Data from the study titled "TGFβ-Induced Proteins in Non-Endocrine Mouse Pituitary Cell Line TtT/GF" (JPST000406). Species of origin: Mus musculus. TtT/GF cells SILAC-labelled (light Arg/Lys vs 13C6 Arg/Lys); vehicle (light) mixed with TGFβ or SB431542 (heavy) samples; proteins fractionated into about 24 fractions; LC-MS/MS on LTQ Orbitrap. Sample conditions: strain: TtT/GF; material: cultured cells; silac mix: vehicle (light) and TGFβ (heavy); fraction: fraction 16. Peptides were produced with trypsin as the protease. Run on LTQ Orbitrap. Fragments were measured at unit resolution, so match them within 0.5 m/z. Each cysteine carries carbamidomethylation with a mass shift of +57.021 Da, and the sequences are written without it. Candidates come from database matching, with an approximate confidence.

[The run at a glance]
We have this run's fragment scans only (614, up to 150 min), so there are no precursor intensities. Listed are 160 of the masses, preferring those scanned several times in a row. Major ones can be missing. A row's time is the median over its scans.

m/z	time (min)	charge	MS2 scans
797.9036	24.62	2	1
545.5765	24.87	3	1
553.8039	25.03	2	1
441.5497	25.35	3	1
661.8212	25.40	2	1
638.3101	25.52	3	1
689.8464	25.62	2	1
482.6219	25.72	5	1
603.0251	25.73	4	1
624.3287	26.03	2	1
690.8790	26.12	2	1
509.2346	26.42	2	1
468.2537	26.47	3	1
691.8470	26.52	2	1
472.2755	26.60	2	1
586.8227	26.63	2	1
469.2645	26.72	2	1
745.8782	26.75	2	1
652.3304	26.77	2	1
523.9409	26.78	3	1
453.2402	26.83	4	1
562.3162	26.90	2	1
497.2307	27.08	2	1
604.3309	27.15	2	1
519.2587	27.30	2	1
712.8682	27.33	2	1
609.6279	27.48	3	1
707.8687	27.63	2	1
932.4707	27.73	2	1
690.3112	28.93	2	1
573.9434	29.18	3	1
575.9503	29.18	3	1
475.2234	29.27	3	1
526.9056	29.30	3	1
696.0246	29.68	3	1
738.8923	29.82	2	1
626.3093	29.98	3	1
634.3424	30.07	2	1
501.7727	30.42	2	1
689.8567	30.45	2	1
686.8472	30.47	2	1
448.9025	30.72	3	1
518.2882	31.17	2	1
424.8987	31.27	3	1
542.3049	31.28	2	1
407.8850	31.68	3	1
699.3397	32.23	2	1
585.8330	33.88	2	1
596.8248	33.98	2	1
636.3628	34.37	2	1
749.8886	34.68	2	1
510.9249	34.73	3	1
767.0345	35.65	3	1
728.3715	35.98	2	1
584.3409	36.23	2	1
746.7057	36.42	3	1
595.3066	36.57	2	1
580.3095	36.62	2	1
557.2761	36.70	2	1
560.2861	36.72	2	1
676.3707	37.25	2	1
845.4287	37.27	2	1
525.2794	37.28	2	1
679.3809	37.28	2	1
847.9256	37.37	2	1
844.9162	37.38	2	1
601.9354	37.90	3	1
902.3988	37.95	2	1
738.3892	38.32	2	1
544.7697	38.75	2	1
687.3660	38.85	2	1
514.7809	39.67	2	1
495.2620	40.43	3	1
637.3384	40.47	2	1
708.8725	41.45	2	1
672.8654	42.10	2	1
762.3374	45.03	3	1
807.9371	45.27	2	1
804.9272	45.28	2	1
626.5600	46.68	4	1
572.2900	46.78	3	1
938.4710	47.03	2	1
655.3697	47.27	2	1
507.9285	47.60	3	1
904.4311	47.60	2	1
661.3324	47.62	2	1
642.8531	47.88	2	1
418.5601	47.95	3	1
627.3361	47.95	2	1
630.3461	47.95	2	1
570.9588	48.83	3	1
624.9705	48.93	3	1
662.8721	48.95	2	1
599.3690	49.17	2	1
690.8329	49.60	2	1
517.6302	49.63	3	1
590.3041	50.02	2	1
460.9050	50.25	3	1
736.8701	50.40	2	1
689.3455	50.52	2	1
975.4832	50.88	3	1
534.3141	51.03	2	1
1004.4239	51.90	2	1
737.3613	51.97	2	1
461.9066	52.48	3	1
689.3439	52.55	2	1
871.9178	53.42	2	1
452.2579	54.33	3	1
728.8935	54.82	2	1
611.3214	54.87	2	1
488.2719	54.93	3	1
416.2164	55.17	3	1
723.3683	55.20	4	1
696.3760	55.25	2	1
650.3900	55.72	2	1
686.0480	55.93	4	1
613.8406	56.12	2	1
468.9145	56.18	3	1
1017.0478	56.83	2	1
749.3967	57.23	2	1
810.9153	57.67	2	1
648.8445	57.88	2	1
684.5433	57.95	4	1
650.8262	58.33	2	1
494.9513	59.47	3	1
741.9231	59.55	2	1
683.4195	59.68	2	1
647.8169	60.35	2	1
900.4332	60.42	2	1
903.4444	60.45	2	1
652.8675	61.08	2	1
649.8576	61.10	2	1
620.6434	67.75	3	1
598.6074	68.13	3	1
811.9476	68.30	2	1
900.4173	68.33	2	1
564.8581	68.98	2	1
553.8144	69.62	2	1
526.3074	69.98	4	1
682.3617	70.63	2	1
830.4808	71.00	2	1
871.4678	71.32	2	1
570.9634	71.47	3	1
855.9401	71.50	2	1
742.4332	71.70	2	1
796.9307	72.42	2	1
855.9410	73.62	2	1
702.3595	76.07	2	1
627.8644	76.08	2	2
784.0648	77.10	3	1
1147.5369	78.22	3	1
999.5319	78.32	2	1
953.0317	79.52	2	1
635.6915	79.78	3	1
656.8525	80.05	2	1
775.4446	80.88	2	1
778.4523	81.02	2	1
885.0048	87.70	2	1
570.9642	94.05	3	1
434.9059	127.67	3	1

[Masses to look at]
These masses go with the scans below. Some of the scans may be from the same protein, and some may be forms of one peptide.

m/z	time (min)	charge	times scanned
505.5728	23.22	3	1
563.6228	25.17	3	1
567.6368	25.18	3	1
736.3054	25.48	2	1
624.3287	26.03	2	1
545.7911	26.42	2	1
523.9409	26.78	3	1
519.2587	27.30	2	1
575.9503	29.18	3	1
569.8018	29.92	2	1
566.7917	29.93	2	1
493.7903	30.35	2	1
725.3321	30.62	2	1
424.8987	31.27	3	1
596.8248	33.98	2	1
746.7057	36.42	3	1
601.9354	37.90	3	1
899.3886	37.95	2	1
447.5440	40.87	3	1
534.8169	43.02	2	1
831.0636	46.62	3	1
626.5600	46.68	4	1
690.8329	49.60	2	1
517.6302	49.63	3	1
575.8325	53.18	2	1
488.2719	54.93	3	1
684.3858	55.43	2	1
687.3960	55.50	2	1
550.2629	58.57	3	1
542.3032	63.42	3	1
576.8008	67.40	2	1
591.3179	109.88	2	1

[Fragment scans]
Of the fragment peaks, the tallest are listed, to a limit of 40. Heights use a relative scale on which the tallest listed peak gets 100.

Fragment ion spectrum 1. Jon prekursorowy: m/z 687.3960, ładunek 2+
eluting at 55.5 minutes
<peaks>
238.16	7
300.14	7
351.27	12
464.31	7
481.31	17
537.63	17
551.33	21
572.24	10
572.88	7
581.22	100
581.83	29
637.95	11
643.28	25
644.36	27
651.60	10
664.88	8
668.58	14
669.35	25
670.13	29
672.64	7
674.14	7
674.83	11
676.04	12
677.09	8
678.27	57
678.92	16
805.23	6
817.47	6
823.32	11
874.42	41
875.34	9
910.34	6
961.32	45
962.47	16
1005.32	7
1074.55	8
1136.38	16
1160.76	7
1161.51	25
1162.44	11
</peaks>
ID: VISLSGEHSIIGR[Label:13C(6)]
Assignment confidence: firm, 99%
Source protein: Superoxide dismutase [Cu-Zn] (Sod1, P08228)
Matched peaks: 238.16 y2, 351.27 y3, 464.31 y4, 551.33 y5, 817.47 y7, 874.42 y8, 961.32 y9, 481.31 y9^2+, 1074.55 y10, 537.63 y10^2+, 1161.51 y11, 581.22 y11^2+, 637.95 y12^2+, 300.14 b3, 823.32 b8, 910.34 b9, 1136.38 b11, 572.24 y11-H2O^2+, 805.23 b8-H2O, 1005.32 b10-H2O, 678.27 prec-H2O^2+, 875.34 y8 13C, 962.47 y9 13C, 1162.44 y11 13C

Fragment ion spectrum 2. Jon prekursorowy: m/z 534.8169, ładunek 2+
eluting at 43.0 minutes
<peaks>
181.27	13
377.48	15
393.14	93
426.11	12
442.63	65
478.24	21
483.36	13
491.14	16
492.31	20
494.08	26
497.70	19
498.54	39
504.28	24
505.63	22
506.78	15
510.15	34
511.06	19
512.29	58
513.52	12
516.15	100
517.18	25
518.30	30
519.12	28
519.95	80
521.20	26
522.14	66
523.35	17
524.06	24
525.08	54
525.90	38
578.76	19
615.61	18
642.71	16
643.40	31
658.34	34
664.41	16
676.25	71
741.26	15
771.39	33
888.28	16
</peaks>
ID: LALQLHPDR[Label:13C(6)]
Assignment confidence: firm, 99%
Source protein: DnaJ homolog subfamily B member 11 (Dnajb11, Q99KV1)
Matched peaks: 181.27 y1, 393.14 y3, 643.40 y5, 771.39 y6, 442.63 y7^2+, 478.24 y8^2+, 426.11 b4, 676.25 b6, 888.28 b8, 521.20 b5-H2O, 658.34 b6-H2O

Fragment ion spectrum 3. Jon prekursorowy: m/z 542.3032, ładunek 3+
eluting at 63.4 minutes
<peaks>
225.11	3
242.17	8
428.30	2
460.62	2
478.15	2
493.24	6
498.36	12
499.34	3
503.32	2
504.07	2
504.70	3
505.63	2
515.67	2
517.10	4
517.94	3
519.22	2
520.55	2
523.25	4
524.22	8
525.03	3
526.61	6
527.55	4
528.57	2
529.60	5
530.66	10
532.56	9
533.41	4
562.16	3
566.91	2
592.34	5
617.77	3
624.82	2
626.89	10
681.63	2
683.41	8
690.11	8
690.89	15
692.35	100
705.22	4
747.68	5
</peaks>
ID: LQMEAPHIIVGTPGR[Label:13C(6)]
Assignment confidence: firm, 99%
Source protein: Eukaryotic initiation factor 4A-I (Eif4a1, P60843)
Matched peaks: 493.24 y5, 592.34 y6, 626.89 y12^2+, 692.35 y13^2+, 242.17 b2, 683.41 y13-H2O^2+, 225.11 b2-NH3

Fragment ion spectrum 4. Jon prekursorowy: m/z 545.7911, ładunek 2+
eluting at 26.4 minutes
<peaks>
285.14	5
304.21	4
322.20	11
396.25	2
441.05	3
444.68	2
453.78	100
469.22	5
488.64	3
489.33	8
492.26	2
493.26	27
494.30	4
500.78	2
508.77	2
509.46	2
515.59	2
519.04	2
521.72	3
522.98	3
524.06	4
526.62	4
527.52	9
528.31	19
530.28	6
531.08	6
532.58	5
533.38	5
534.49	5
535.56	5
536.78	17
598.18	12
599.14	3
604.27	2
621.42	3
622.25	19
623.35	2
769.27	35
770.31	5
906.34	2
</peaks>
ID: LAHFEPSQR[Label:13C(6)]
Assignment confidence: firm, 99%
Source protein: ATP-dependent RNA helicase A (Dhx9, O70133)
Matched peaks: 396.25 y3, 493.26 y4, 622.25 y5, 769.27 y6, 453.78 y7^2+, 489.33 y8^2+, 322.20 b3, 469.22 b4, 598.18 b5, 604.27 y5-H2O, 304.21 b3-H2O, 536.78 prec-H2O^2+, 494.30 y4 13C, 599.14 b5 13C, 623.35 y5 13C, 770.31 y6 13C

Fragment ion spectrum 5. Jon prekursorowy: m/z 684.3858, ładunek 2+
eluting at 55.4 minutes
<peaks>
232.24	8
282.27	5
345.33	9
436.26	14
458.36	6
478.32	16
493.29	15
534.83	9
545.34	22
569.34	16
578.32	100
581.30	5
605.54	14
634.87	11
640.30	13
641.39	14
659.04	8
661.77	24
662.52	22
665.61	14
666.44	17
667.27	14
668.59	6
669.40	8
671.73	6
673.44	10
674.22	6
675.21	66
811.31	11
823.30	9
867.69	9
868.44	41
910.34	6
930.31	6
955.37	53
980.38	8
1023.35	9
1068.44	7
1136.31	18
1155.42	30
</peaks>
Relative to scan 1, this peptide measures about 6.02 Da lighter. Shared peaks include scan 1's b8, b9 and b11. Shifted by that mass: that scan's y2 to 232.24, y3 to 345.33, y4 to 458.36, y5 to 545.34, y7 to 811.31.
ID: VISLSGEHSIIGR
Assignment confidence: firm, 99%
Source protein: Superoxide dismutase [Cu-Zn] (Sod1, P08228)
Matched peaks: 232.24 y2, 345.33 y3, 458.36 y4, 545.34 y5, 811.31 y7, 868.44 y8, 955.37 y9, 478.32 y9^2+, 1068.44 y10, 534.83 y10^2+, 1155.42 y11, 578.32 y11^2+, 634.87 y12^2+, 823.30 b8, 910.34 b9, 1023.35 b10, 1136.31 b11, 282.27 b3-H2O, 675.21 prec-H2O^2+

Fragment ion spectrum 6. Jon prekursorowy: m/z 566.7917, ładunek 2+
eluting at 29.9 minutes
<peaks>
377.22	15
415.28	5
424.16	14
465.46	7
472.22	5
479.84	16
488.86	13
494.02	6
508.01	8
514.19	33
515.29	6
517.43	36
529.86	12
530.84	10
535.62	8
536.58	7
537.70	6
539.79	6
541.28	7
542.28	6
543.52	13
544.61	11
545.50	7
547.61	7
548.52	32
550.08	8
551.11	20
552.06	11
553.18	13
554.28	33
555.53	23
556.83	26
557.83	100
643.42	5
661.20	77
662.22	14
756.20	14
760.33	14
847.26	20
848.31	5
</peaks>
ID: VGESVFHTTR
Assignment confidence: firm, 99%
Source protein: NADH dehydrogenase [ubiquinone] 1 alpha subcomplex subunit 13 (Ndufa13, Q9ERS2)
Matched peaks: 377.22 y3, 514.19 y4, 661.20 y5, 760.33 y6, 847.26 y7, 424.16 y7^2+, 488.86 y8^2+, 517.43 y9^2+, 472.22 b5, 756.20 b7, 479.84 b9^2+ or y8-H2O^2+, 557.83 prec-H2O^2+, 515.29 y4 13C, 662.22 y5 13C, 848.31 y7 13C

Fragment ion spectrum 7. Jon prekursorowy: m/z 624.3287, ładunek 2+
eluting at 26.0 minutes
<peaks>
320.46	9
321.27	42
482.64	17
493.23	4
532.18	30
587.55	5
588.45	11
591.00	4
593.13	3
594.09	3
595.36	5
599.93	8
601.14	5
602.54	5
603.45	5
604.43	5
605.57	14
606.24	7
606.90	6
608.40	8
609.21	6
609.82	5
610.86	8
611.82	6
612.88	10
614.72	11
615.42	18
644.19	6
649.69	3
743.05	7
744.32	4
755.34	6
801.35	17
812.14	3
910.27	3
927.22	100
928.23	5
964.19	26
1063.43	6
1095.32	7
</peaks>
ID: ALVYGNHGDPAK[Label:13C(6)]
Assignment confidence: firm, 99%
Source protein: Enoyl-[acyl-carrier-protein] reductase, mitochondrial (Mecr, Q9DCS3)
Matched peaks: 321.27 y3, 493.23 y5, 744.32 y7, 801.35 y8, 964.19 y9, 482.64 y9^2+, 1063.43 y10, 532.18 y10^2+, 755.34 b7, 812.14 b8, 927.22 b9, 1095.32 b11, 910.27 b9-NH3, 615.42 prec-H2O^2+, 928.23 b9 13C

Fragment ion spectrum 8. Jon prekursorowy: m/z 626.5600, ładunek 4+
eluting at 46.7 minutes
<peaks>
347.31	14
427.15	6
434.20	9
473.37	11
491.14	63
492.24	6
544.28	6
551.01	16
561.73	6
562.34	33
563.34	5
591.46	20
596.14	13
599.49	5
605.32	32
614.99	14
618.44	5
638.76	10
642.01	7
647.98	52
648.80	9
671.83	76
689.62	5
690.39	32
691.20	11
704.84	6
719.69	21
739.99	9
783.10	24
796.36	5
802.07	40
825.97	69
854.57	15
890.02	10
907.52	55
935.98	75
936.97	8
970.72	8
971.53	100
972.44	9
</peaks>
ID: VGEVCHITCK[Label:13C(6)]PEYAYGAAGSPPK[Label:13C(6)]
Assignment confidence: firm, 99%
Source protein: Peptidyl-prolyl cis-trans isomerase FKBP4 (Fkbp4, P30416)
Matched peaks: 347.31 y3, 434.20 y4, 491.14 y5, 562.34 y6, 690.39 y8, 427.15 y9^2+, 783.10 y21^3+, 802.07 y22^3+, 596.14 b10^2+, 825.97 b14^2+, 551.01 b14^3+, 907.52 b15^2+, 605.32 b15^3+, 935.98 b16^2+, 971.53 b17^2+, 671.83 b18^3+, 719.69 b20^3+, 473.37 y5-H2O or b12^3+, 647.98 b17^3+ or y18-H2O^3+, 492.24 y5 13C, 563.34 y6 13C, 691.20 y8 13C

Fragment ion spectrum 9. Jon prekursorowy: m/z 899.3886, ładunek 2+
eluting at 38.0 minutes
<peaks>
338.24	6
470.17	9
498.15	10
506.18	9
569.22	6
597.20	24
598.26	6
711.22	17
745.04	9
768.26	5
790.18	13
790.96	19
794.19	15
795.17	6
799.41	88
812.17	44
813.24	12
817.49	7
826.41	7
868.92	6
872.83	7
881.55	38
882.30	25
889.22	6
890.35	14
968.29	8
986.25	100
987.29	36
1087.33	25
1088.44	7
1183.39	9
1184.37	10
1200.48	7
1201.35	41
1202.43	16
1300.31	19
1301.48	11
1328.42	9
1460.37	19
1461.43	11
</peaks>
ID: AEHCVNTPGSFQCYK
Assignment confidence: firm, 99%
Source protein: Fibulin-2 (Fbln2, P37889)
Matched peaks: 470.17 y3, 745.04 y5, 889.22 y7, 986.25 y8, 1087.33 y9, 1201.35 y10, 1300.31 y11, 1460.37 y12, 799.41 y13^2+, 338.24 b3, 498.15 b4, 597.20 b5, 711.22 b6, 812.17 b7, 1200.48 b11, 1328.42 b12, 826.41 b14^2+, 968.29 y8-H2O, 1184.37 y10-NH3, 790.18 y13-H2O^2+, 794.19 b7-H2O, 569.22 a5, 1183.39 b11-NH3 or y10-H2O, 890.35 prec-H2O^2+, 813.24 b7 13C, 987.29 y8 13C, 1088.44 y9 13C, 1202.43 y10 13C, 1301.48 y11 13C, 1461.43 y12 13C

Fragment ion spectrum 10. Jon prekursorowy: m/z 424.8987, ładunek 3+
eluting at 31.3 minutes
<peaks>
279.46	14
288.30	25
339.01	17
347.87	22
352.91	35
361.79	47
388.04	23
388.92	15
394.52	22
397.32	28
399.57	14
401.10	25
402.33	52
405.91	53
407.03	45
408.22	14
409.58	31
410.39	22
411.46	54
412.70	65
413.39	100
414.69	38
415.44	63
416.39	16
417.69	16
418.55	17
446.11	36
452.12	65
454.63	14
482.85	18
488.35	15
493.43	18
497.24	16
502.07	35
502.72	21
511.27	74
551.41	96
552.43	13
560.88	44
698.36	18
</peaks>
ID: GNHHEFVSLVK[Label:13C(6)]
Assignment confidence: firm, 99%
Source protein: Vacuolar protein sorting-associated protein 26B (Vps26b, Q8C0E2)
Matched peaks: 452.12 y4, 698.36 y6, 414.69 y7^2+, 482.85 y8^2+, 446.11 b4, 288.30 b5^2+, 361.79 b6^2+, 411.46 b7^2+, 454.63 b8^2+, 511.27 b9^2+, 560.88 b10^2+, 551.41 y5 or y9^2+

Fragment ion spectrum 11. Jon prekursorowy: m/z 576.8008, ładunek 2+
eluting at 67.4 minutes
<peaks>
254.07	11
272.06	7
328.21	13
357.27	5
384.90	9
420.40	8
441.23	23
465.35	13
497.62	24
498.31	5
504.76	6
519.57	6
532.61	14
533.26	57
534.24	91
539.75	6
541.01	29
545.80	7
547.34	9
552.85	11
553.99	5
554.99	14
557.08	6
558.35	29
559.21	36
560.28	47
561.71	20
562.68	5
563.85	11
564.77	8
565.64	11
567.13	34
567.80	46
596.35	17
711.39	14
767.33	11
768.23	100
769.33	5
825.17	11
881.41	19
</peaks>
ID: ASLLGDMHFR[Label:13C(6)]
Assignment confidence: firm, 99%
Source protein: RNA-binding protein FXR2 (Fxr2, Q9WVR4)
Matched peaks: 328.21 y2, 465.35 y3, 596.35 y4, 711.39 y5, 768.23 y6, 384.90 y6^2+, 881.41 y7, 441.23 y7^2+, 272.06 b3, 254.07 b3-H2O, 357.27 a4, 567.80 prec-H2O^2+, 769.33 y6 13C

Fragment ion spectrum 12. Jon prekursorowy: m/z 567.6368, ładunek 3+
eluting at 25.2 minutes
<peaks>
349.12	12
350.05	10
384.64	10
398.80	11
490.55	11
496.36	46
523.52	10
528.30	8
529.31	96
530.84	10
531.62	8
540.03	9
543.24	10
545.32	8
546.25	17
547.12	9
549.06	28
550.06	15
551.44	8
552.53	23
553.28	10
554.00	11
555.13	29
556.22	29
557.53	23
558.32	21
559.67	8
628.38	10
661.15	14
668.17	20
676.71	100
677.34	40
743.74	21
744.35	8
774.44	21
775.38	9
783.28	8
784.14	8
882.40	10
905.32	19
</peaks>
ID: DVK[Label:13C(6)]PHNVMIDHQQK[Label:13C(6)]
Assignment confidence: firm, 99%
Source protein: Casein kinase II subunit alpha' (Csnk2a2, O54833)
Matched peaks: 546.25 y4, 661.15 y5, 774.44 y6, 905.32 y7, 559.67 y9^2+, 628.38 y10^2+, 676.71 y11^2+, 743.74 y12^2+, 496.36 y12^3+, 529.31 y13^3+, 398.80 b7^2+, 528.30 y4-H2O, 349.12 b3 or b6^2+, 775.38 y6 13C

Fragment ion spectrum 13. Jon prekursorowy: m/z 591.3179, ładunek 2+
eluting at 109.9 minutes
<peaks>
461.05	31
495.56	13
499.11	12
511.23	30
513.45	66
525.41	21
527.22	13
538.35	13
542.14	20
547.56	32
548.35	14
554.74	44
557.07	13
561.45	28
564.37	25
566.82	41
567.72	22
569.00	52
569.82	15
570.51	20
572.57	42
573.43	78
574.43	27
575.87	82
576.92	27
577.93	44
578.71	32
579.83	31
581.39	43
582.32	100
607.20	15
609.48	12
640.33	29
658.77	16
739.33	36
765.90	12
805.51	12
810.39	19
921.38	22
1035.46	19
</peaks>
ID: GVSQAVEHINK
Assignment confidence: good, 90%
Source protein: Alpha-enolase (Eno1, P17182)
Matched peaks: 511.23 y4, 640.33 y5, 739.33 y6, 810.39 y7, 513.45 y9^2+, 542.14 b6, 921.38 b9, 1035.46 b10, 582.32 prec-H2O^2+

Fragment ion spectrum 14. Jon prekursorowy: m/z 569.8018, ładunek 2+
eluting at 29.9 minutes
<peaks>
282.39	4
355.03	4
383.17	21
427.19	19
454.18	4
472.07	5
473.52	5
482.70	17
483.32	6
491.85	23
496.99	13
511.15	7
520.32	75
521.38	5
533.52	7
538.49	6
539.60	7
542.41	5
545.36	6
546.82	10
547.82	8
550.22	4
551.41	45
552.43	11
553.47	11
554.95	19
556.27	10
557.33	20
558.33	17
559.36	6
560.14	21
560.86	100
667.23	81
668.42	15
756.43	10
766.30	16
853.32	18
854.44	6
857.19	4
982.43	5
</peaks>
Relative to scan 6, this peptide measures about 6.02 Da heavier. Recurring here: scan 6's b5 and b7. Moved by the same mass, divided by the ion's charge: that scan's y3 to 383.17, y5 to 667.23, y6 to 766.30, y7 to 853.32, y7^2+ to 427.19.
ID: VGESVFHTTR[Label:13C(6)]
Assignment confidence: firm, 99%
Source protein: NADH dehydrogenase [ubiquinone] 1 alpha subcomplex subunit 13 (Ndufa13, Q9ERS2)
Matched peaks: 383.17 y3, 667.23 y5, 766.30 y6, 853.32 y7, 427.19 y7^2+, 982.43 y8, 491.85 y8^2+, 472.07 b5, 756.43 b7, 857.19 b8, 482.70 y8-H2O^2+, 511.15 y9-H2O^2+, 355.03 b4-H2O, 454.18 b5-H2O, 520.32 y4 or y9^2+, 560.86 prec-H2O^2+, 668.42 y5 13C, 854.44 y7 13C

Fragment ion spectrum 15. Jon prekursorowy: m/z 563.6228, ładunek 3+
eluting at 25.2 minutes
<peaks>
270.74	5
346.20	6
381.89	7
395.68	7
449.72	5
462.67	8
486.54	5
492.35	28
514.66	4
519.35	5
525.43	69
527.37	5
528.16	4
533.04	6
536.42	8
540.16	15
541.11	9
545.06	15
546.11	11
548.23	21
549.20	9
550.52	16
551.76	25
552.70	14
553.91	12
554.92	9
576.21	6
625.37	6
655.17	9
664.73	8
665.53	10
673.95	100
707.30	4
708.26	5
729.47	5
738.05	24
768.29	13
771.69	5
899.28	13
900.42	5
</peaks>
Compared with scan 12, this peptide measures about 12.04 Da lighter. Shifted by that mass, divided by the ion's charge: scan 12's y12^2+ to 738.05, y12^3+ to 492.35, y13^3+ to 525.43.
ID: DVKPHNVMIDHQQK
Assignment confidence: firm, 99%
Source protein: Casein kinase II subunit alpha' (Csnk2a2, O54833)
Matched peaks: 540.16 y4, 270.74 y4^2+, 655.17 y5, 768.29 y6, 899.28 y7, 625.37 y10^2+, 673.95 y11^2+, 738.05 y12^2+, 492.35 y12^3+, 525.43 y13^3+, 346.20 b6^2+, 395.68 b7^2+, 771.69 b13^2+, 664.73 y11-H2O^2+, 900.42 y7 13C

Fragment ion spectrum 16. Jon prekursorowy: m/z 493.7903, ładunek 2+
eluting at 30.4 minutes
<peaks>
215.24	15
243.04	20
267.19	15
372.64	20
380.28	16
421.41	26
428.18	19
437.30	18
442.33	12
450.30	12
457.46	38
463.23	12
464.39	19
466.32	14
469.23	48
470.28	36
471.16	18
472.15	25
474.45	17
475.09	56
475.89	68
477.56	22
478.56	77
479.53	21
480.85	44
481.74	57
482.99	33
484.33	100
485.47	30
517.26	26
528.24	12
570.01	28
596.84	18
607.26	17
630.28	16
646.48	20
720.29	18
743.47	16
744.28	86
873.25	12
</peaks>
ID: IENIHIGGK[Label:13C(6)]
Assignment confidence: firm, 99%
Source protein: AP-3 complex subunit beta-1 (Ap3b1, Q9Z1T1)
Matched peaks: 267.19 y3, 517.26 y5, 630.28 y6, 744.28 y7, 372.64 y7^2+, 437.30 y8^2+, 243.04 b2, 607.26 b5, 720.29 b6, 380.28 y4 or b7-H2O^2+

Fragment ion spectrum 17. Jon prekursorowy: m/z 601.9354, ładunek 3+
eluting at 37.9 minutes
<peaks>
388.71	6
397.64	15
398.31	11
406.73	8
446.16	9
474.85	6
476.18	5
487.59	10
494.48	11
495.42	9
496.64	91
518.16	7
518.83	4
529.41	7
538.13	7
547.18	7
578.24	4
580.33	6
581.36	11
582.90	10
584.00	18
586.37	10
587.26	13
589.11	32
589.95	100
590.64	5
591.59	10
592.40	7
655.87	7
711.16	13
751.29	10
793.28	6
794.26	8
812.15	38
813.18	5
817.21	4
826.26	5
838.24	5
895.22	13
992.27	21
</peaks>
Compared with scan 9, this peptide measures about 6.02 Da heavier. Recurring here: scan 9's b6, b7 and b14^2+. Shifted by that mass: that scan's y3 to 476.18, y5 to 751.29, y7 to 895.22, y8 to 992.27.
ID: AEHCVNTPGSFQCYK[Label:13C(6)]
Assignment confidence: firm, 99%
Source protein: Fibulin-2 (Fbln2, P37889)
Matched peaks: 476.18 y3, 751.29 y5, 838.24 y6, 895.22 y7, 992.27 y8, 496.64 y8^2+, 547.18 y9^2+, 711.16 b6, 812.15 b7, 406.73 b7^2+, 826.26 b14^2+, 487.59 y8-H2O^2+, 538.13 y9-H2O^2+, 793.28 y13-H2O^2+, 397.64 b7-H2O^2+, 446.16 b8-H2O^2+, 518.16 b10-H2O^2+, 591.59 b11-H2O^2+, 817.21 b14-H2O^2+, 813.18 b7 13C

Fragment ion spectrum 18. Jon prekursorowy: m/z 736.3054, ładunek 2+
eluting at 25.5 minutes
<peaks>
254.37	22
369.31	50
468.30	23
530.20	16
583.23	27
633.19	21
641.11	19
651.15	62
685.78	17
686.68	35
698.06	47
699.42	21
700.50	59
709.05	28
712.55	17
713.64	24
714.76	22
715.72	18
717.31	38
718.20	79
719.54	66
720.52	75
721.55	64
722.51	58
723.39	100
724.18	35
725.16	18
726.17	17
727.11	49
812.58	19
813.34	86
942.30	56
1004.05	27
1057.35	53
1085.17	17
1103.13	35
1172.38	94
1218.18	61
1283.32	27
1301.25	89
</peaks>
ID: VAEDDEDDDVDTK[Label:13C(6)]
Assignment confidence: firm, 99%
Source protein: Prothymosin alpha (Ptma, P26350)
Matched peaks: 254.37 y2, 369.31 y3, 468.30 y4, 583.23 y5, 698.06 y6, 813.34 y7, 942.30 y8, 1057.35 y9, 1172.38 y10, 1301.25 y11, 651.15 y11^2+, 686.68 y12^2+, 530.20 b5, 1004.05 b9, 1103.13 b10, 1218.18 b11, 1283.32 y11-H2O, 641.11 b6-H2O, 1085.17 b10-H2O, 727.11 prec-H2O^2+

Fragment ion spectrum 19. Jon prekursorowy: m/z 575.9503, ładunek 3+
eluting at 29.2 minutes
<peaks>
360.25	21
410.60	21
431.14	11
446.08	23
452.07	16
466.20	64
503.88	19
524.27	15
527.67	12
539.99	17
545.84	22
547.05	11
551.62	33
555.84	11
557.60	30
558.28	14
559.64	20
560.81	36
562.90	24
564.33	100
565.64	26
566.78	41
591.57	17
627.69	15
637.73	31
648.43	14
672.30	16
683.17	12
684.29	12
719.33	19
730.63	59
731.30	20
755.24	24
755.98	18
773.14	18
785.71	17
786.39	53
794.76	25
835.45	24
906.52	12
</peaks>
ID: HQADACHAYQIIHR[Label:13C(6)]
Assignment confidence: firm, 99%
Source protein: Legumain (Lgmn, O89017)
Matched peaks: 431.14 y3, 672.30 y5, 835.45 y6, 906.52 y7, 637.73 y10^2+, 730.63 y12^2+, 794.76 y13^2+, 452.07 b4, 683.17 b6, 410.60 b7^2+, 446.08 b8^2+, 527.67 b9^2+, 648.43 b11^2+

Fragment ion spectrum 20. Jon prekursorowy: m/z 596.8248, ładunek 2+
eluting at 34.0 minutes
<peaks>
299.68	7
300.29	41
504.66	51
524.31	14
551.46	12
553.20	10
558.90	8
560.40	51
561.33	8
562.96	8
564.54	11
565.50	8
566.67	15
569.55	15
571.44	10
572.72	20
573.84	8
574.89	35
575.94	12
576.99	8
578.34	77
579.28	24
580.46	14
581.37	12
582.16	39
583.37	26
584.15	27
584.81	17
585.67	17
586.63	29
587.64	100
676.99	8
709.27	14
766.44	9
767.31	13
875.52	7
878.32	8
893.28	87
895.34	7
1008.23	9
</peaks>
ID: AILQNHTDFK[Label:13C(6)]
Assignment confidence: firm, 99%
Source protein: Histone-arginine methyltransferase CARM1 (Carm1, Q9WVG6)
Matched peaks: 300.29 y2, 767.31 y6, 895.34 y7, 1008.23 y8, 504.66 y8^2+, 893.28 b8, 878.32 y7-NH3, 875.52 b8-H2O, 587.64 prec-H2O^2+

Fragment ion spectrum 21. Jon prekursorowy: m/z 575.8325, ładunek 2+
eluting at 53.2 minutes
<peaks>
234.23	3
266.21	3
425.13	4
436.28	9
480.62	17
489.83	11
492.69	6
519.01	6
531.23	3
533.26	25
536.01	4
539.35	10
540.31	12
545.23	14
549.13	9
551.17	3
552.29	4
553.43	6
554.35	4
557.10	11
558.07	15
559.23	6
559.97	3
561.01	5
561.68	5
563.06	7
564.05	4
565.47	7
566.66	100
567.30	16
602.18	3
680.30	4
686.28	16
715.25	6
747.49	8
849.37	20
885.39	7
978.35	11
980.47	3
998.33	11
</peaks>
ID: ATEYHLGLLK[Label:13C(6)]
Assignment confidence: firm, 99%
Source protein: Developmentally-regulated GTP-binding protein 2 (Drg2, Q9QXB9)
Matched peaks: 266.21 y2, 436.28 y4, 549.13 y5, 686.28 y6, 849.37 y7, 425.13 y7^2+, 978.35 y8, 489.83 y8^2+, 540.31 y9^2+, 602.18 b5, 715.25 b6, 885.39 b8, 998.33 b9, 480.62 y8-H2O^2+, 980.47 b9-H2O, 566.66 prec-H2O^2+

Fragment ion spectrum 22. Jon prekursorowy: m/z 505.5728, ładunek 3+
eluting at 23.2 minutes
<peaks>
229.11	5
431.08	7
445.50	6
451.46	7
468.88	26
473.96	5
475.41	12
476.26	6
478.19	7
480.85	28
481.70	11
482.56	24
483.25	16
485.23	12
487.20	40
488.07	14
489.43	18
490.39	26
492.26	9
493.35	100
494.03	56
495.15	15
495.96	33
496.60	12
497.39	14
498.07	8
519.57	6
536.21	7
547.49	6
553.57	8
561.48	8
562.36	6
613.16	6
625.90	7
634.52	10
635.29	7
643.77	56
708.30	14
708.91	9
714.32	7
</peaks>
ID: VEYHAGGSTQNSMK[Label:13C(6)]
Assignment confidence: firm, 99%
Source protein: Adenosine kinase (Adk, P55264)
Matched peaks: 485.23 y4, 613.16 y5, 494.03 y10^2+, 643.77 y12^2+, 708.30 y13^2+, 229.11 b2

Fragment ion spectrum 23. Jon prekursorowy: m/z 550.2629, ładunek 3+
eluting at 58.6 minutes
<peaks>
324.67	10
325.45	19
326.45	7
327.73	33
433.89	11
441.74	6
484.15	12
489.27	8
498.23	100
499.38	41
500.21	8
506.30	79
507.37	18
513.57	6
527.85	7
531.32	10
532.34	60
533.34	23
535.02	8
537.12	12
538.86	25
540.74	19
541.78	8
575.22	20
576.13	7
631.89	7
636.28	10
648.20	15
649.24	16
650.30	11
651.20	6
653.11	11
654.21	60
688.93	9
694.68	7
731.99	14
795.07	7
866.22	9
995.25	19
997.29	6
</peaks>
ID: GVCHIPMAEPFCPK[Label:13C(6)]
Assignment confidence: speculative, 35%
Source protein: S-methyl-5'-thioadenosine phosphorylase (Mtap, Q9CQ65), if the peptide is right
Matched peaks: 654.21 y5, 327.73 y5^2+, 531.32 y13^3+, 866.22 b8, 433.89 b8^2+, 995.25 b9, 498.23 b9^2+, 489.27 b9-H2O^2+, 636.28 y5-H2O or a6

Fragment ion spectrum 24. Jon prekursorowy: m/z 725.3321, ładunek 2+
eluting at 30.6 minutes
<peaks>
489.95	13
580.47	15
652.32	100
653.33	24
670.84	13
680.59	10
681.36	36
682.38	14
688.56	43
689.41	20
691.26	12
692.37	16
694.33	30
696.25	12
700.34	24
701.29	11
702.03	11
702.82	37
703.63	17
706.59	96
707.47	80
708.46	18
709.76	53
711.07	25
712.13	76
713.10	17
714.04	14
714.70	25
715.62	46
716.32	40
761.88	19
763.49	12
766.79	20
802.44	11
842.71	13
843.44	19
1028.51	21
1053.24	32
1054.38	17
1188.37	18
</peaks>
ID: CTCGQGYQLSAAK[Label:13C(6)]
Assignment confidence: tentative, 45%
Source protein: Latent-transforming growth factor beta-binding protein 1 (Ltbp1, Q8CG19), if the peptide is right
Matched peaks: 843.44 y8, 1028.51 y10, 1188.37 y11, 716.32 prec-H2O^2+

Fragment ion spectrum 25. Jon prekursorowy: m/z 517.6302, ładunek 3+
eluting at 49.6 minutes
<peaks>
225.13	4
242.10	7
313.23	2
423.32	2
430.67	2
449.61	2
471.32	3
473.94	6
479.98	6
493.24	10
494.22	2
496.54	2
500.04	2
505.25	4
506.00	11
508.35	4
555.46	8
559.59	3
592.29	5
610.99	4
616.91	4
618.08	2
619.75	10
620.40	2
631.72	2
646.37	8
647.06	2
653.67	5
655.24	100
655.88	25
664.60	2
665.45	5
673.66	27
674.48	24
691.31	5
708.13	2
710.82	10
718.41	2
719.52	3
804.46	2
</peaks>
ID: LQAEAPHIVVGTPGR[Label:13C(6)]
Assignment confidence: firm, 99%
Source protein: Eukaryotic initiation factor 4A-II (Eif4a2, P10630)
Matched peaks: 493.24 y5, 691.31 y7, 804.46 y8, 555.46 y11^2+, 619.75 y12^2+, 655.24 y13^2+, 719.52 y14^2+, 242.10 b2, 313.23 b3, 430.67 b8^2+, 225.13 b2-NH3, 710.82 y14-NH3^2+ or y14-H2O^2+, 494.22 y5 13C

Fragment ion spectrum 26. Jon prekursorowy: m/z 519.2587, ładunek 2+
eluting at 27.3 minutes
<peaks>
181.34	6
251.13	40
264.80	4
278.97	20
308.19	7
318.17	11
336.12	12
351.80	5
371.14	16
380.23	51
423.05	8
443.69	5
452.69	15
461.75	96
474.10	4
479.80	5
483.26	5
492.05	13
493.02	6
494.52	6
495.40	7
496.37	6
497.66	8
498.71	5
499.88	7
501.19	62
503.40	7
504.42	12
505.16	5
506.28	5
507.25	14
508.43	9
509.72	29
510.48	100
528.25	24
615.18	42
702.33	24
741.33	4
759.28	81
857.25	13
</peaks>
ID: DYGSSPLHR[Label:13C(6)]
Assignment confidence: firm, 99%
Source protein: Polypyrimidine tract-binding protein 1 (Ptbp1, P17225)
Matched peaks: 318.17 y2, 528.25 y4, 264.80 y4^2+, 615.18 y5, 702.33 y6, 351.80 y6^2+, 759.28 y7, 380.23 y7^2+, 461.75 y8^2+, 278.97 b2, 336.12 b3, 423.05 b4, 857.25 b8, 741.33 y7-H2O, 371.14 y7-H2O^2+, 452.69 y8-H2O^2+, 492.05 b5-H2O, 251.13 a2, 510.48 prec-H2O^2+

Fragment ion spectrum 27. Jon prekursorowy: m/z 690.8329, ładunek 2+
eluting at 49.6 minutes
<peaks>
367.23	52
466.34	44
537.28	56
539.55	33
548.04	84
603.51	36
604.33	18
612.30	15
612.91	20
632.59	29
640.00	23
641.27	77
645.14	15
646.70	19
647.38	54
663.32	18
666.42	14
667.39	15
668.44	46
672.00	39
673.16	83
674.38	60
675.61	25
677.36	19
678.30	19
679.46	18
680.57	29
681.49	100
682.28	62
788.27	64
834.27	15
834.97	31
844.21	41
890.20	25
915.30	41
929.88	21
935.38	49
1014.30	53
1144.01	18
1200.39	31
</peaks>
ID: VGECFNHAVWR[Label:13C(6)]
Assignment confidence: firm, 99%
Source protein: Phosphatidylinositol-3-phosphatase SAC1 (Sacm1l, Q9EP69)
Matched peaks: 367.23 y2, 466.34 y3, 537.28 y4, 788.27 y6, 935.38 y7, 548.04 y8^2+, 612.91 y9^2+, 641.27 y10^2+, 844.21 b7, 915.30 b8, 1014.30 b9, 1200.39 b10, 681.49 prec-H2O^2+

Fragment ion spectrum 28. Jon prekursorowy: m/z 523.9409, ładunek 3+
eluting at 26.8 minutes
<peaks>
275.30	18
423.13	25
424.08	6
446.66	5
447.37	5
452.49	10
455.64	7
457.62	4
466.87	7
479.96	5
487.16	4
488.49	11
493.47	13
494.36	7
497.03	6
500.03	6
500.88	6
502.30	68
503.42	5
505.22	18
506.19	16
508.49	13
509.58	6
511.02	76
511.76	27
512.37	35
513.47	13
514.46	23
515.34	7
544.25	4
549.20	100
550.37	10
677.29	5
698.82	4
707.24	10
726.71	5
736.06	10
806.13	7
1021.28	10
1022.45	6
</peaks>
ID: VGGAEHSPASQPSLAR[Label:13C(6)]
Assignment confidence: fair, 75%
Source protein: Lipase maturation factor 1 (Lmf1, Q3U3R4), if the peptide is right
Matched peaks: 549.20 y5, 275.30 y5^2+, 677.29 y6, 466.87 y9^2+, 707.24 y14^2+, 736.06 y15^2+, 806.13 b9, 1021.28 b11, 511.02 b11^2+, 457.62 y9-H2O^2+, 726.71 y15-H2O^2+, 502.30 b11-H2O^2+, 550.37 y5 13C, 1022.45 b11 13C

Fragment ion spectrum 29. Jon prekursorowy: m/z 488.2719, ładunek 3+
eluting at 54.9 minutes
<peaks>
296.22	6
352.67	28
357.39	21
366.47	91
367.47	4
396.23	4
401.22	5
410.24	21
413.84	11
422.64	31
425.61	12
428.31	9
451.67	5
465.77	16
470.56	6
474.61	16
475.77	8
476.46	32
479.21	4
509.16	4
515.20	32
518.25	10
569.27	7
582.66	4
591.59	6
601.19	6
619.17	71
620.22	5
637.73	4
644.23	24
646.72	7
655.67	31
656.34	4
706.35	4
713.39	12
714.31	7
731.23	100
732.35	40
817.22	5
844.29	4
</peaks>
ID: GIHPTIISESFQK[Label:13C(6)]
Assignment confidence: firm, 99%
Source protein: T-complex protein 1 subunit delta (Cct4, P80315)
Matched peaks: 428.31 y3, 515.20 y4, 644.23 y5, 731.23 y6, 844.29 y7, 422.64 y7^2+, 479.21 y8^2+, 619.17 b6, 474.61 b9^2+, 518.25 b10^2+, 655.67 b12^2+, 413.84 y7-H2O^2+, 569.27 y10-H2O^2+, 465.77 b9-H2O^2+, 509.16 b10-H2O^2+, 366.47 y6^2+ or b7^2+, 410.24 b8^2+ or y3-H2O, 620.22 b6 13C

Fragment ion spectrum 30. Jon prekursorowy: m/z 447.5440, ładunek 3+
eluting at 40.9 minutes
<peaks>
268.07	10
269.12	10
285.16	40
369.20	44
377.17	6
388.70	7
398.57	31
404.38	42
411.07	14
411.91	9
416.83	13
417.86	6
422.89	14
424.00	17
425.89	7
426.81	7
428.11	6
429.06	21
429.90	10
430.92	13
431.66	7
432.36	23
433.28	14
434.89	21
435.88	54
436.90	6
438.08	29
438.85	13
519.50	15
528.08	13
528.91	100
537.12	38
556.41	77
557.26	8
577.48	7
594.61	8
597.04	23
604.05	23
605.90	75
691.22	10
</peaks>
ID: FHFGDSLCSHK[Label:13C(6)]
Assignment confidence: firm, 99%
Source protein: Mitochondrial-processing peptidase subunit beta (Pmpcb, Q9CXT8)
Matched peaks: 377.17 y3, 537.12 y4, 369.20 y6^2+, 528.91 y9^2+, 398.57 y10^3+, 285.16 b2, 432.36 b3, 604.05 b5, 691.22 b6, 594.61 b10^2+

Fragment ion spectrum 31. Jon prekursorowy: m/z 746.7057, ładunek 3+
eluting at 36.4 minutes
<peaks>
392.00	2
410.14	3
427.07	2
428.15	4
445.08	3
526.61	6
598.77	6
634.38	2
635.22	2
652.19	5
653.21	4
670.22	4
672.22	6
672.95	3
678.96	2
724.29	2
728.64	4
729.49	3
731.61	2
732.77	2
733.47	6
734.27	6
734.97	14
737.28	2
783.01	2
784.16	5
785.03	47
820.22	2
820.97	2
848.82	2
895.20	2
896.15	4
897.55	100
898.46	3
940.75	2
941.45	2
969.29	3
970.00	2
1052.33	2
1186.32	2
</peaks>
ID: GENGSPGAPGAPGHPGPPGPVGPSGK[Label:13C(6)]
Assignment confidence: good, 90%
Source protein: Collagen alpha-1(III) chain (Col3a1, P08121)
Matched peaks: 1052.33 y12, 672.22 y15^2+, 785.03 y18^2+, 848.82 y20^2+, 897.55 y21^2+, 445.08 b5, 670.22 b8, 427.07 b5-H2O, 428.15 b5-NH3, 652.19 b8-H2O

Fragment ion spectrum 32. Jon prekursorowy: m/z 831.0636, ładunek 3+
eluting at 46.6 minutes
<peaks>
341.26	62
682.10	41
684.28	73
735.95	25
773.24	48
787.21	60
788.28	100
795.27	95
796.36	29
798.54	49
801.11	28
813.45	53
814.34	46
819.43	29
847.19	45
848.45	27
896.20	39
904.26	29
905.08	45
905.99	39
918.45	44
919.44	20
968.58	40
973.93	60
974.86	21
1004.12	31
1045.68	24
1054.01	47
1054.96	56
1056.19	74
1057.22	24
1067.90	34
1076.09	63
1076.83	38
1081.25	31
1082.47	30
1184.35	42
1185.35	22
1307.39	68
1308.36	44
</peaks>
ID: VGEVCHITCKPEYAYGAAGSPPK
Assignment confidence: firm, 99%
Source protein: Peptidyl-prolyl cis-trans isomerase FKBP4 (Fkbp4, P30416)
Matched peaks: 684.28 y8, 847.19 y9, 918.45 y10, 1081.25 y11, 1307.39 y13, 798.54 y15^2+, 848.45 y16^2+, 905.08 y17^2+, 973.93 y18^2+, 1054.01 y19^2+, 735.95 y20^3+, 682.10 b6, 795.27 b7, 896.20 b8, 1056.19 b9, 1184.35 b10, 787.21 b13^2+, 904.26 b15^2+, 968.58 b17^2+, 1004.12 b18^2+, 1076.09 b20^2+, 796.36 b7 13C, 919.44 y10 13C, 1057.22 b9 13C, 1185.35 b10 13C, 1308.36 y13 13C

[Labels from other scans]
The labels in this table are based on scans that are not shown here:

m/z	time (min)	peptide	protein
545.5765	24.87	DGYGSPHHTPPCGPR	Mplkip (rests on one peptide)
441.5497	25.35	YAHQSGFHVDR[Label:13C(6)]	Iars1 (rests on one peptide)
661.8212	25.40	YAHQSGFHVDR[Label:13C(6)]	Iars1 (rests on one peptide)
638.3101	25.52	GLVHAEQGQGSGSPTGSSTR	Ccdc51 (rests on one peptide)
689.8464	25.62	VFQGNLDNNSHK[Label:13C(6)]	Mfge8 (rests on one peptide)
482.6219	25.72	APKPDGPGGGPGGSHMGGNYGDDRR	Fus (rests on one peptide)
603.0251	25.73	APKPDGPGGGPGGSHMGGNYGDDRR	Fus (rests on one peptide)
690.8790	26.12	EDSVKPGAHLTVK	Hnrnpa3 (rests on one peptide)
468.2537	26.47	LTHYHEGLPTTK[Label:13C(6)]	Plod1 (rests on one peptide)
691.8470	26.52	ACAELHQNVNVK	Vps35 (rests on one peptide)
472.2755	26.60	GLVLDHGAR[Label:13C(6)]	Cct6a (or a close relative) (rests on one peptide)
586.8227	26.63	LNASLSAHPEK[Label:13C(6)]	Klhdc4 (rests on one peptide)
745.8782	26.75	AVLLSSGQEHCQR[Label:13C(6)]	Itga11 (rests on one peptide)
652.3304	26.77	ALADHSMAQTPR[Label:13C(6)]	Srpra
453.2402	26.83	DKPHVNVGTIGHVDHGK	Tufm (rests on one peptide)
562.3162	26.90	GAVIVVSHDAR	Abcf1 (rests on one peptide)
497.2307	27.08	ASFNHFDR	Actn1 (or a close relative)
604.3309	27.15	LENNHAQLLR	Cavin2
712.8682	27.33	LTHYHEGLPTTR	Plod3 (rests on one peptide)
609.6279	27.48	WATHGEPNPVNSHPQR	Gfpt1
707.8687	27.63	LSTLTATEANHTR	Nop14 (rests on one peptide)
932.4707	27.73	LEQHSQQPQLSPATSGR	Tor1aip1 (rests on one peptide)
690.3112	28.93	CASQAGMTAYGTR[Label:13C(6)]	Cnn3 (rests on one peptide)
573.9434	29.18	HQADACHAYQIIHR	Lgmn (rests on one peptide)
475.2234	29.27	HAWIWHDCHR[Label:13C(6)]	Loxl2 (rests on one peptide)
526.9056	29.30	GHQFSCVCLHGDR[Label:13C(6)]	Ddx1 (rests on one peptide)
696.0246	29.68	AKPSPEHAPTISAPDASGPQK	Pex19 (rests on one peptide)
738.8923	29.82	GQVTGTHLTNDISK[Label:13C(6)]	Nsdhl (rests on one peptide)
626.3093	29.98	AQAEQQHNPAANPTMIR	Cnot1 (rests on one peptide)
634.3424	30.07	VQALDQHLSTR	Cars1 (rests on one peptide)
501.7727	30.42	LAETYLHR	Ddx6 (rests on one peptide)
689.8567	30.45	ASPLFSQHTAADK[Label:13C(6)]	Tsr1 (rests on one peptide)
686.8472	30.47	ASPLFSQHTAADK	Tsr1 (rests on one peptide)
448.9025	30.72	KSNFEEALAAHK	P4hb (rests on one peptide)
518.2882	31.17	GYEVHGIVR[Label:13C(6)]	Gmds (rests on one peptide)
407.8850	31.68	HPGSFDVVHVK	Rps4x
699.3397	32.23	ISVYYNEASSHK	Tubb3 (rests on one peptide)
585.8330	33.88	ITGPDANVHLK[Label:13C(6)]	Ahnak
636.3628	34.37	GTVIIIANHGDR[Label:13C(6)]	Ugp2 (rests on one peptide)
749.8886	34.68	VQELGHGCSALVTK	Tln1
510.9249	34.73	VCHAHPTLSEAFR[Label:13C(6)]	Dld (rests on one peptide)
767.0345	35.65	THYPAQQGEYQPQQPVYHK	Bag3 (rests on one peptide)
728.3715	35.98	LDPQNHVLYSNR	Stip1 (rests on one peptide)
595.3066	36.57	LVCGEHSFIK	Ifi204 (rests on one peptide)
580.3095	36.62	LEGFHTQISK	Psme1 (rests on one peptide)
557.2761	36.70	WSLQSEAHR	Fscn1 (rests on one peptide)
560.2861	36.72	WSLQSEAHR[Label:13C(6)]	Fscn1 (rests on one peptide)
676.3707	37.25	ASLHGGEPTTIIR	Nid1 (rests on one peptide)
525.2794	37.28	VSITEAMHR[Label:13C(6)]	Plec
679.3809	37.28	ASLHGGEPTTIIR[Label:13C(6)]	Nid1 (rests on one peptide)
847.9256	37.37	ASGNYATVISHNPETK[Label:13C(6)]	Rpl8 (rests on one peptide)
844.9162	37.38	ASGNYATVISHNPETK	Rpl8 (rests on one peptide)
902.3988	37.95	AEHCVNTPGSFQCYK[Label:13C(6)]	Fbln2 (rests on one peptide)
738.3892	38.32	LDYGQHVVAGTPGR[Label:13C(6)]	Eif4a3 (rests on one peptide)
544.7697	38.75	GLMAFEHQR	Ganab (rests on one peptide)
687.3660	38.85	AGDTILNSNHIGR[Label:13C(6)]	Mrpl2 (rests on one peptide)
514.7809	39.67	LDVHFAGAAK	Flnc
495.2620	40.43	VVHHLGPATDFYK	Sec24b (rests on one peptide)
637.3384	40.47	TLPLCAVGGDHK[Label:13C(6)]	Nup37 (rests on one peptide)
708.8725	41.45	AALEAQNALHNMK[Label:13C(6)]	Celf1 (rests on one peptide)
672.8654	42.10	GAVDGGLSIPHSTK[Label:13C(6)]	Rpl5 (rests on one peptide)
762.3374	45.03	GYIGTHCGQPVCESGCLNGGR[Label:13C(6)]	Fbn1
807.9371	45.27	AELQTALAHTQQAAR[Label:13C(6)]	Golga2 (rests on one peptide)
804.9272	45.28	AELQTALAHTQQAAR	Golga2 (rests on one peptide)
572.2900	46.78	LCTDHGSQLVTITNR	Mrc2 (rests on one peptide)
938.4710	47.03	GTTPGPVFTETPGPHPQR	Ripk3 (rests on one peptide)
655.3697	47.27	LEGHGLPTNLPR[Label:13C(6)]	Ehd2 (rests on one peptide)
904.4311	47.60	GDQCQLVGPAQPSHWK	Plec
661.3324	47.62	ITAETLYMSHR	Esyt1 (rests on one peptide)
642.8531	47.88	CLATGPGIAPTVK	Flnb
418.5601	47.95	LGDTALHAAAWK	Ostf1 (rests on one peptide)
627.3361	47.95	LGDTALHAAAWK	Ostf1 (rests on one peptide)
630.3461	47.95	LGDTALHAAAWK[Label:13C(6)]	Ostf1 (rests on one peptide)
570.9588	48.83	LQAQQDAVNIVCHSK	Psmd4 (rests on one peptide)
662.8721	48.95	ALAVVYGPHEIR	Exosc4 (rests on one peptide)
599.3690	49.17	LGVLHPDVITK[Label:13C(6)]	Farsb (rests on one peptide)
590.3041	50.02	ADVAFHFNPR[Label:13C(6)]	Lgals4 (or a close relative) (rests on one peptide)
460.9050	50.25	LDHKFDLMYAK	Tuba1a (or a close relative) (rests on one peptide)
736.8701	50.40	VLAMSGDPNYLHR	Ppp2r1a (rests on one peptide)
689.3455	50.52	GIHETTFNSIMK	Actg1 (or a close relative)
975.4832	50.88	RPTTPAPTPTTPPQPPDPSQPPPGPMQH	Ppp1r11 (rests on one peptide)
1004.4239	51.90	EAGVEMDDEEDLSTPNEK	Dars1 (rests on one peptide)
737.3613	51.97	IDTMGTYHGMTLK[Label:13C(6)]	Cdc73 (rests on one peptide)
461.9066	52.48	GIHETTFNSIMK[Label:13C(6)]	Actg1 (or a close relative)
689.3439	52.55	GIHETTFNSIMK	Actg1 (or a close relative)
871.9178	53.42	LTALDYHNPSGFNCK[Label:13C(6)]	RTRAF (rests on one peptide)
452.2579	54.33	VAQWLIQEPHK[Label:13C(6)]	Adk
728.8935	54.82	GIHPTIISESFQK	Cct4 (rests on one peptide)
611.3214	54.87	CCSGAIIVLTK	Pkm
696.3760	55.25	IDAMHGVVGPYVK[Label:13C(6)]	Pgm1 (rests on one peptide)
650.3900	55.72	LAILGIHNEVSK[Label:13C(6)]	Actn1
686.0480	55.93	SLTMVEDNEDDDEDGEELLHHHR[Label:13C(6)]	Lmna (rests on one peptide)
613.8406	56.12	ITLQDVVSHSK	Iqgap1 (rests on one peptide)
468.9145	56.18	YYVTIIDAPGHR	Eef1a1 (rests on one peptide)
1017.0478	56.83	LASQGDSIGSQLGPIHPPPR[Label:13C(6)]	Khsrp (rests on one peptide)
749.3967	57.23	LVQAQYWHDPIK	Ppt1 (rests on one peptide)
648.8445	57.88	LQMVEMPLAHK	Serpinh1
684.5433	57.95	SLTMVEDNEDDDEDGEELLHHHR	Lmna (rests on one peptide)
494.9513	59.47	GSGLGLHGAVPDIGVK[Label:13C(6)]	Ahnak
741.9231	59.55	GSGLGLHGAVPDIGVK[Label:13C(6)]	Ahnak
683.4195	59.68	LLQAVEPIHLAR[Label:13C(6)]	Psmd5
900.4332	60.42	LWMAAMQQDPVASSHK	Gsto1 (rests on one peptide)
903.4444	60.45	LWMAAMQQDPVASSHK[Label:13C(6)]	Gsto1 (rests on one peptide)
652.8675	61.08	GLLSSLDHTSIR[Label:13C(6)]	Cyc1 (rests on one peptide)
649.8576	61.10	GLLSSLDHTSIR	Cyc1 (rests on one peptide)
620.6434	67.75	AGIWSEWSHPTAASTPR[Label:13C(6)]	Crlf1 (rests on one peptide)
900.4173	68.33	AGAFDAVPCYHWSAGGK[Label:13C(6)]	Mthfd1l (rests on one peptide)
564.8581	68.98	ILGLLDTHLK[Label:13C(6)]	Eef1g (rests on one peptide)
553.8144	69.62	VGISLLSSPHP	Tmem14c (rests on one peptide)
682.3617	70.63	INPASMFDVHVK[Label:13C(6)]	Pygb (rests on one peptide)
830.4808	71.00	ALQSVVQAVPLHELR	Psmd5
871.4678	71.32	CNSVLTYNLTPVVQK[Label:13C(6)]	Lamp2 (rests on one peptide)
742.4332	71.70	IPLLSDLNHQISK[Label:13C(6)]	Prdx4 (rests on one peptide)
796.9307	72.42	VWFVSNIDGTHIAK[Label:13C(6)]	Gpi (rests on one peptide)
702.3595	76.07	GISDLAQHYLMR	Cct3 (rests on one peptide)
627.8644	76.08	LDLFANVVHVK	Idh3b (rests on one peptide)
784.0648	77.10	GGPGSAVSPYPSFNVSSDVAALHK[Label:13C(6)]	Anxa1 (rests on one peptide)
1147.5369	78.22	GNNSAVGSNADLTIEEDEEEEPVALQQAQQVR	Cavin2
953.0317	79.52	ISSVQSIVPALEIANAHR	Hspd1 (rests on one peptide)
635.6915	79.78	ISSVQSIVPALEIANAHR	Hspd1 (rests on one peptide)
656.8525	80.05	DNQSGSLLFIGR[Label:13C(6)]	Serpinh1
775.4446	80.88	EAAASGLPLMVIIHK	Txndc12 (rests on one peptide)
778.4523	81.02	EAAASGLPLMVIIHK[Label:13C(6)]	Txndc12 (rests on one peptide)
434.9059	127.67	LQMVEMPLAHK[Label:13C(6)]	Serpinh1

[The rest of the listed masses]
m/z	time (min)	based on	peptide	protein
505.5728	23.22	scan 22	VEYHAGGSTQNSMK[Label:13C(6)]	Adk
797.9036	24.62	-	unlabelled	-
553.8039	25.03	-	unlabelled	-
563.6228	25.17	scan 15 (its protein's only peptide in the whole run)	DVKPHNVMIDHQQK	Csnk2a2 (rests on one peptide)
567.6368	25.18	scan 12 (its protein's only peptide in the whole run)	DVK[Label:13C(6)]PHNVMIDHQQK[Label:13C(6)]	Csnk2a2 (rests on one peptide)
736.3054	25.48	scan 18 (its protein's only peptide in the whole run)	VAEDDEDDDVDTK[Label:13C(6)]	Ptma (rests on one peptide)
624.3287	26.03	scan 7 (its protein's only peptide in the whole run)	ALVYGNHGDPAK[Label:13C(6)]	Mecr (rests on one peptide)
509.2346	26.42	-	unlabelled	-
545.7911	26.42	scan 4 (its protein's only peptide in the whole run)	LAHFEPSQR[Label:13C(6)]	Dhx9 (rests on one peptide)
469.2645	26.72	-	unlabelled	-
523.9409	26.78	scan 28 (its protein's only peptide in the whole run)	VGGAEHSPASQPSLAR[Label:13C(6)] (uncertain)	Lmf1, if the peptide is right (rests on one peptide)
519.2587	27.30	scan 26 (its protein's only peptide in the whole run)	DYGSSPLHR[Label:13C(6)]	Ptbp1 (rests on one peptide)
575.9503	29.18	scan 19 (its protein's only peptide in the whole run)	HQADACHAYQIIHR[Label:13C(6)]	Lgmn (rests on one peptide)
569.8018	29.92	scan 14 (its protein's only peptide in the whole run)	VGESVFHTTR[Label:13C(6)]	Ndufa13 (rests on one peptide)
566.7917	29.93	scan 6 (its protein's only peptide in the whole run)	VGESVFHTTR	Ndufa13 (rests on one peptide)
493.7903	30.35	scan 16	IENIHIGGK[Label:13C(6)]	Ap3b1
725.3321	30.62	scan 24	CTCGQGYQLSAAK[Label:13C(6)] (only a guess)	Ltbp1, if the peptide is right
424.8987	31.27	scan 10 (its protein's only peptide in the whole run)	GNHHEFVSLVK[Label:13C(6)]	Vps26b (rests on one peptide)
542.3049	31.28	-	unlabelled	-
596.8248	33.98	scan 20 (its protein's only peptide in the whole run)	AILQNHTDFK[Label:13C(6)]	Carm1 (rests on one peptide)
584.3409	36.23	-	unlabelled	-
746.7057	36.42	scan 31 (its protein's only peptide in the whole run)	GENGSPGAPGAPGHPGPPGPVGPSGK[Label:13C(6)]	Col3a1 (rests on one peptide)
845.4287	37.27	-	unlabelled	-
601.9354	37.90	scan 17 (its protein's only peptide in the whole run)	AEHCVNTPGSFQCYK[Label:13C(6)]	Fbln2 (rests on one peptide)
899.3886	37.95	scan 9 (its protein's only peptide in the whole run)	AEHCVNTPGSFQCYK	Fbln2 (rests on one peptide)
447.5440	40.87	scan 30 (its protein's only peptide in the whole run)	FHFGDSLCSHK[Label:13C(6)]	Pmpcb (rests on one peptide)
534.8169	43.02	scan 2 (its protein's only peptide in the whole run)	LALQLHPDR[Label:13C(6)]	Dnajb11 (rests on one peptide)
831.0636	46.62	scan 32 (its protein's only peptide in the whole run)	VGEVCHITCKPEYAYGAAGSPPK	Fkbp4 (rests on one peptide)
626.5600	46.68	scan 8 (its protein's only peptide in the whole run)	VGEVCHITCK[Label:13C(6)]PEYAYGAAGSPPK[Label:13C(6)]	Fkbp4 (rests on one peptide)
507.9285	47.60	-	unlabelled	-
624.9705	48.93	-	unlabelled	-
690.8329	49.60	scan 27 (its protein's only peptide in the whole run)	VGECFNHAVWR[Label:13C(6)]	Sacm1l (rests on one peptide)
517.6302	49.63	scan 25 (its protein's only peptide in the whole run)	LQAEAPHIVVGTPGR[Label:13C(6)]	Eif4a2 (rests on one peptide)
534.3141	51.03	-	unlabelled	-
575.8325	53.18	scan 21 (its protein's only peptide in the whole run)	ATEYHLGLLK[Label:13C(6)]	Drg2 (rests on one peptide)
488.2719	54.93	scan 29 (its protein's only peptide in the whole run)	GIHPTIISESFQK[Label:13C(6)]	Cct4 (rests on one peptide)
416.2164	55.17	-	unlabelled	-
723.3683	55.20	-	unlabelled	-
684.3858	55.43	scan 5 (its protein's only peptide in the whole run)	VISLSGEHSIIGR	Sod1 (rests on one peptide)
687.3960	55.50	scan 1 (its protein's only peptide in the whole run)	VISLSGEHSIIGR[Label:13C(6)]	Sod1 (rests on one peptide)
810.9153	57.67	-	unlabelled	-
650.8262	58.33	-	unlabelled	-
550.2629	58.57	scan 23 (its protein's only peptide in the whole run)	GVCHIPMAEPFCPK[Label:13C(6)] (only a guess)	Mtap, if the peptide is right (rests on one peptide)
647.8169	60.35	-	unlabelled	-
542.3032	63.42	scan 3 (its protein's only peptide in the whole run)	LQMEAPHIIVGTPGR[Label:13C(6)]	Eif4a1 (rests on one peptide)
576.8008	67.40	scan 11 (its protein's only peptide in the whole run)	ASLLGDMHFR[Label:13C(6)]	Fxr2 (rests on one peptide)
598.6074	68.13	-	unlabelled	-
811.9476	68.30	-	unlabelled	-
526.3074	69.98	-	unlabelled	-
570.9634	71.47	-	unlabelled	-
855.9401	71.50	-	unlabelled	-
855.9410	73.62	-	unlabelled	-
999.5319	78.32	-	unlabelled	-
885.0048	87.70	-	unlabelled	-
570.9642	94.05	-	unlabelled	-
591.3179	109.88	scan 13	GVSQAVEHINK	Eno1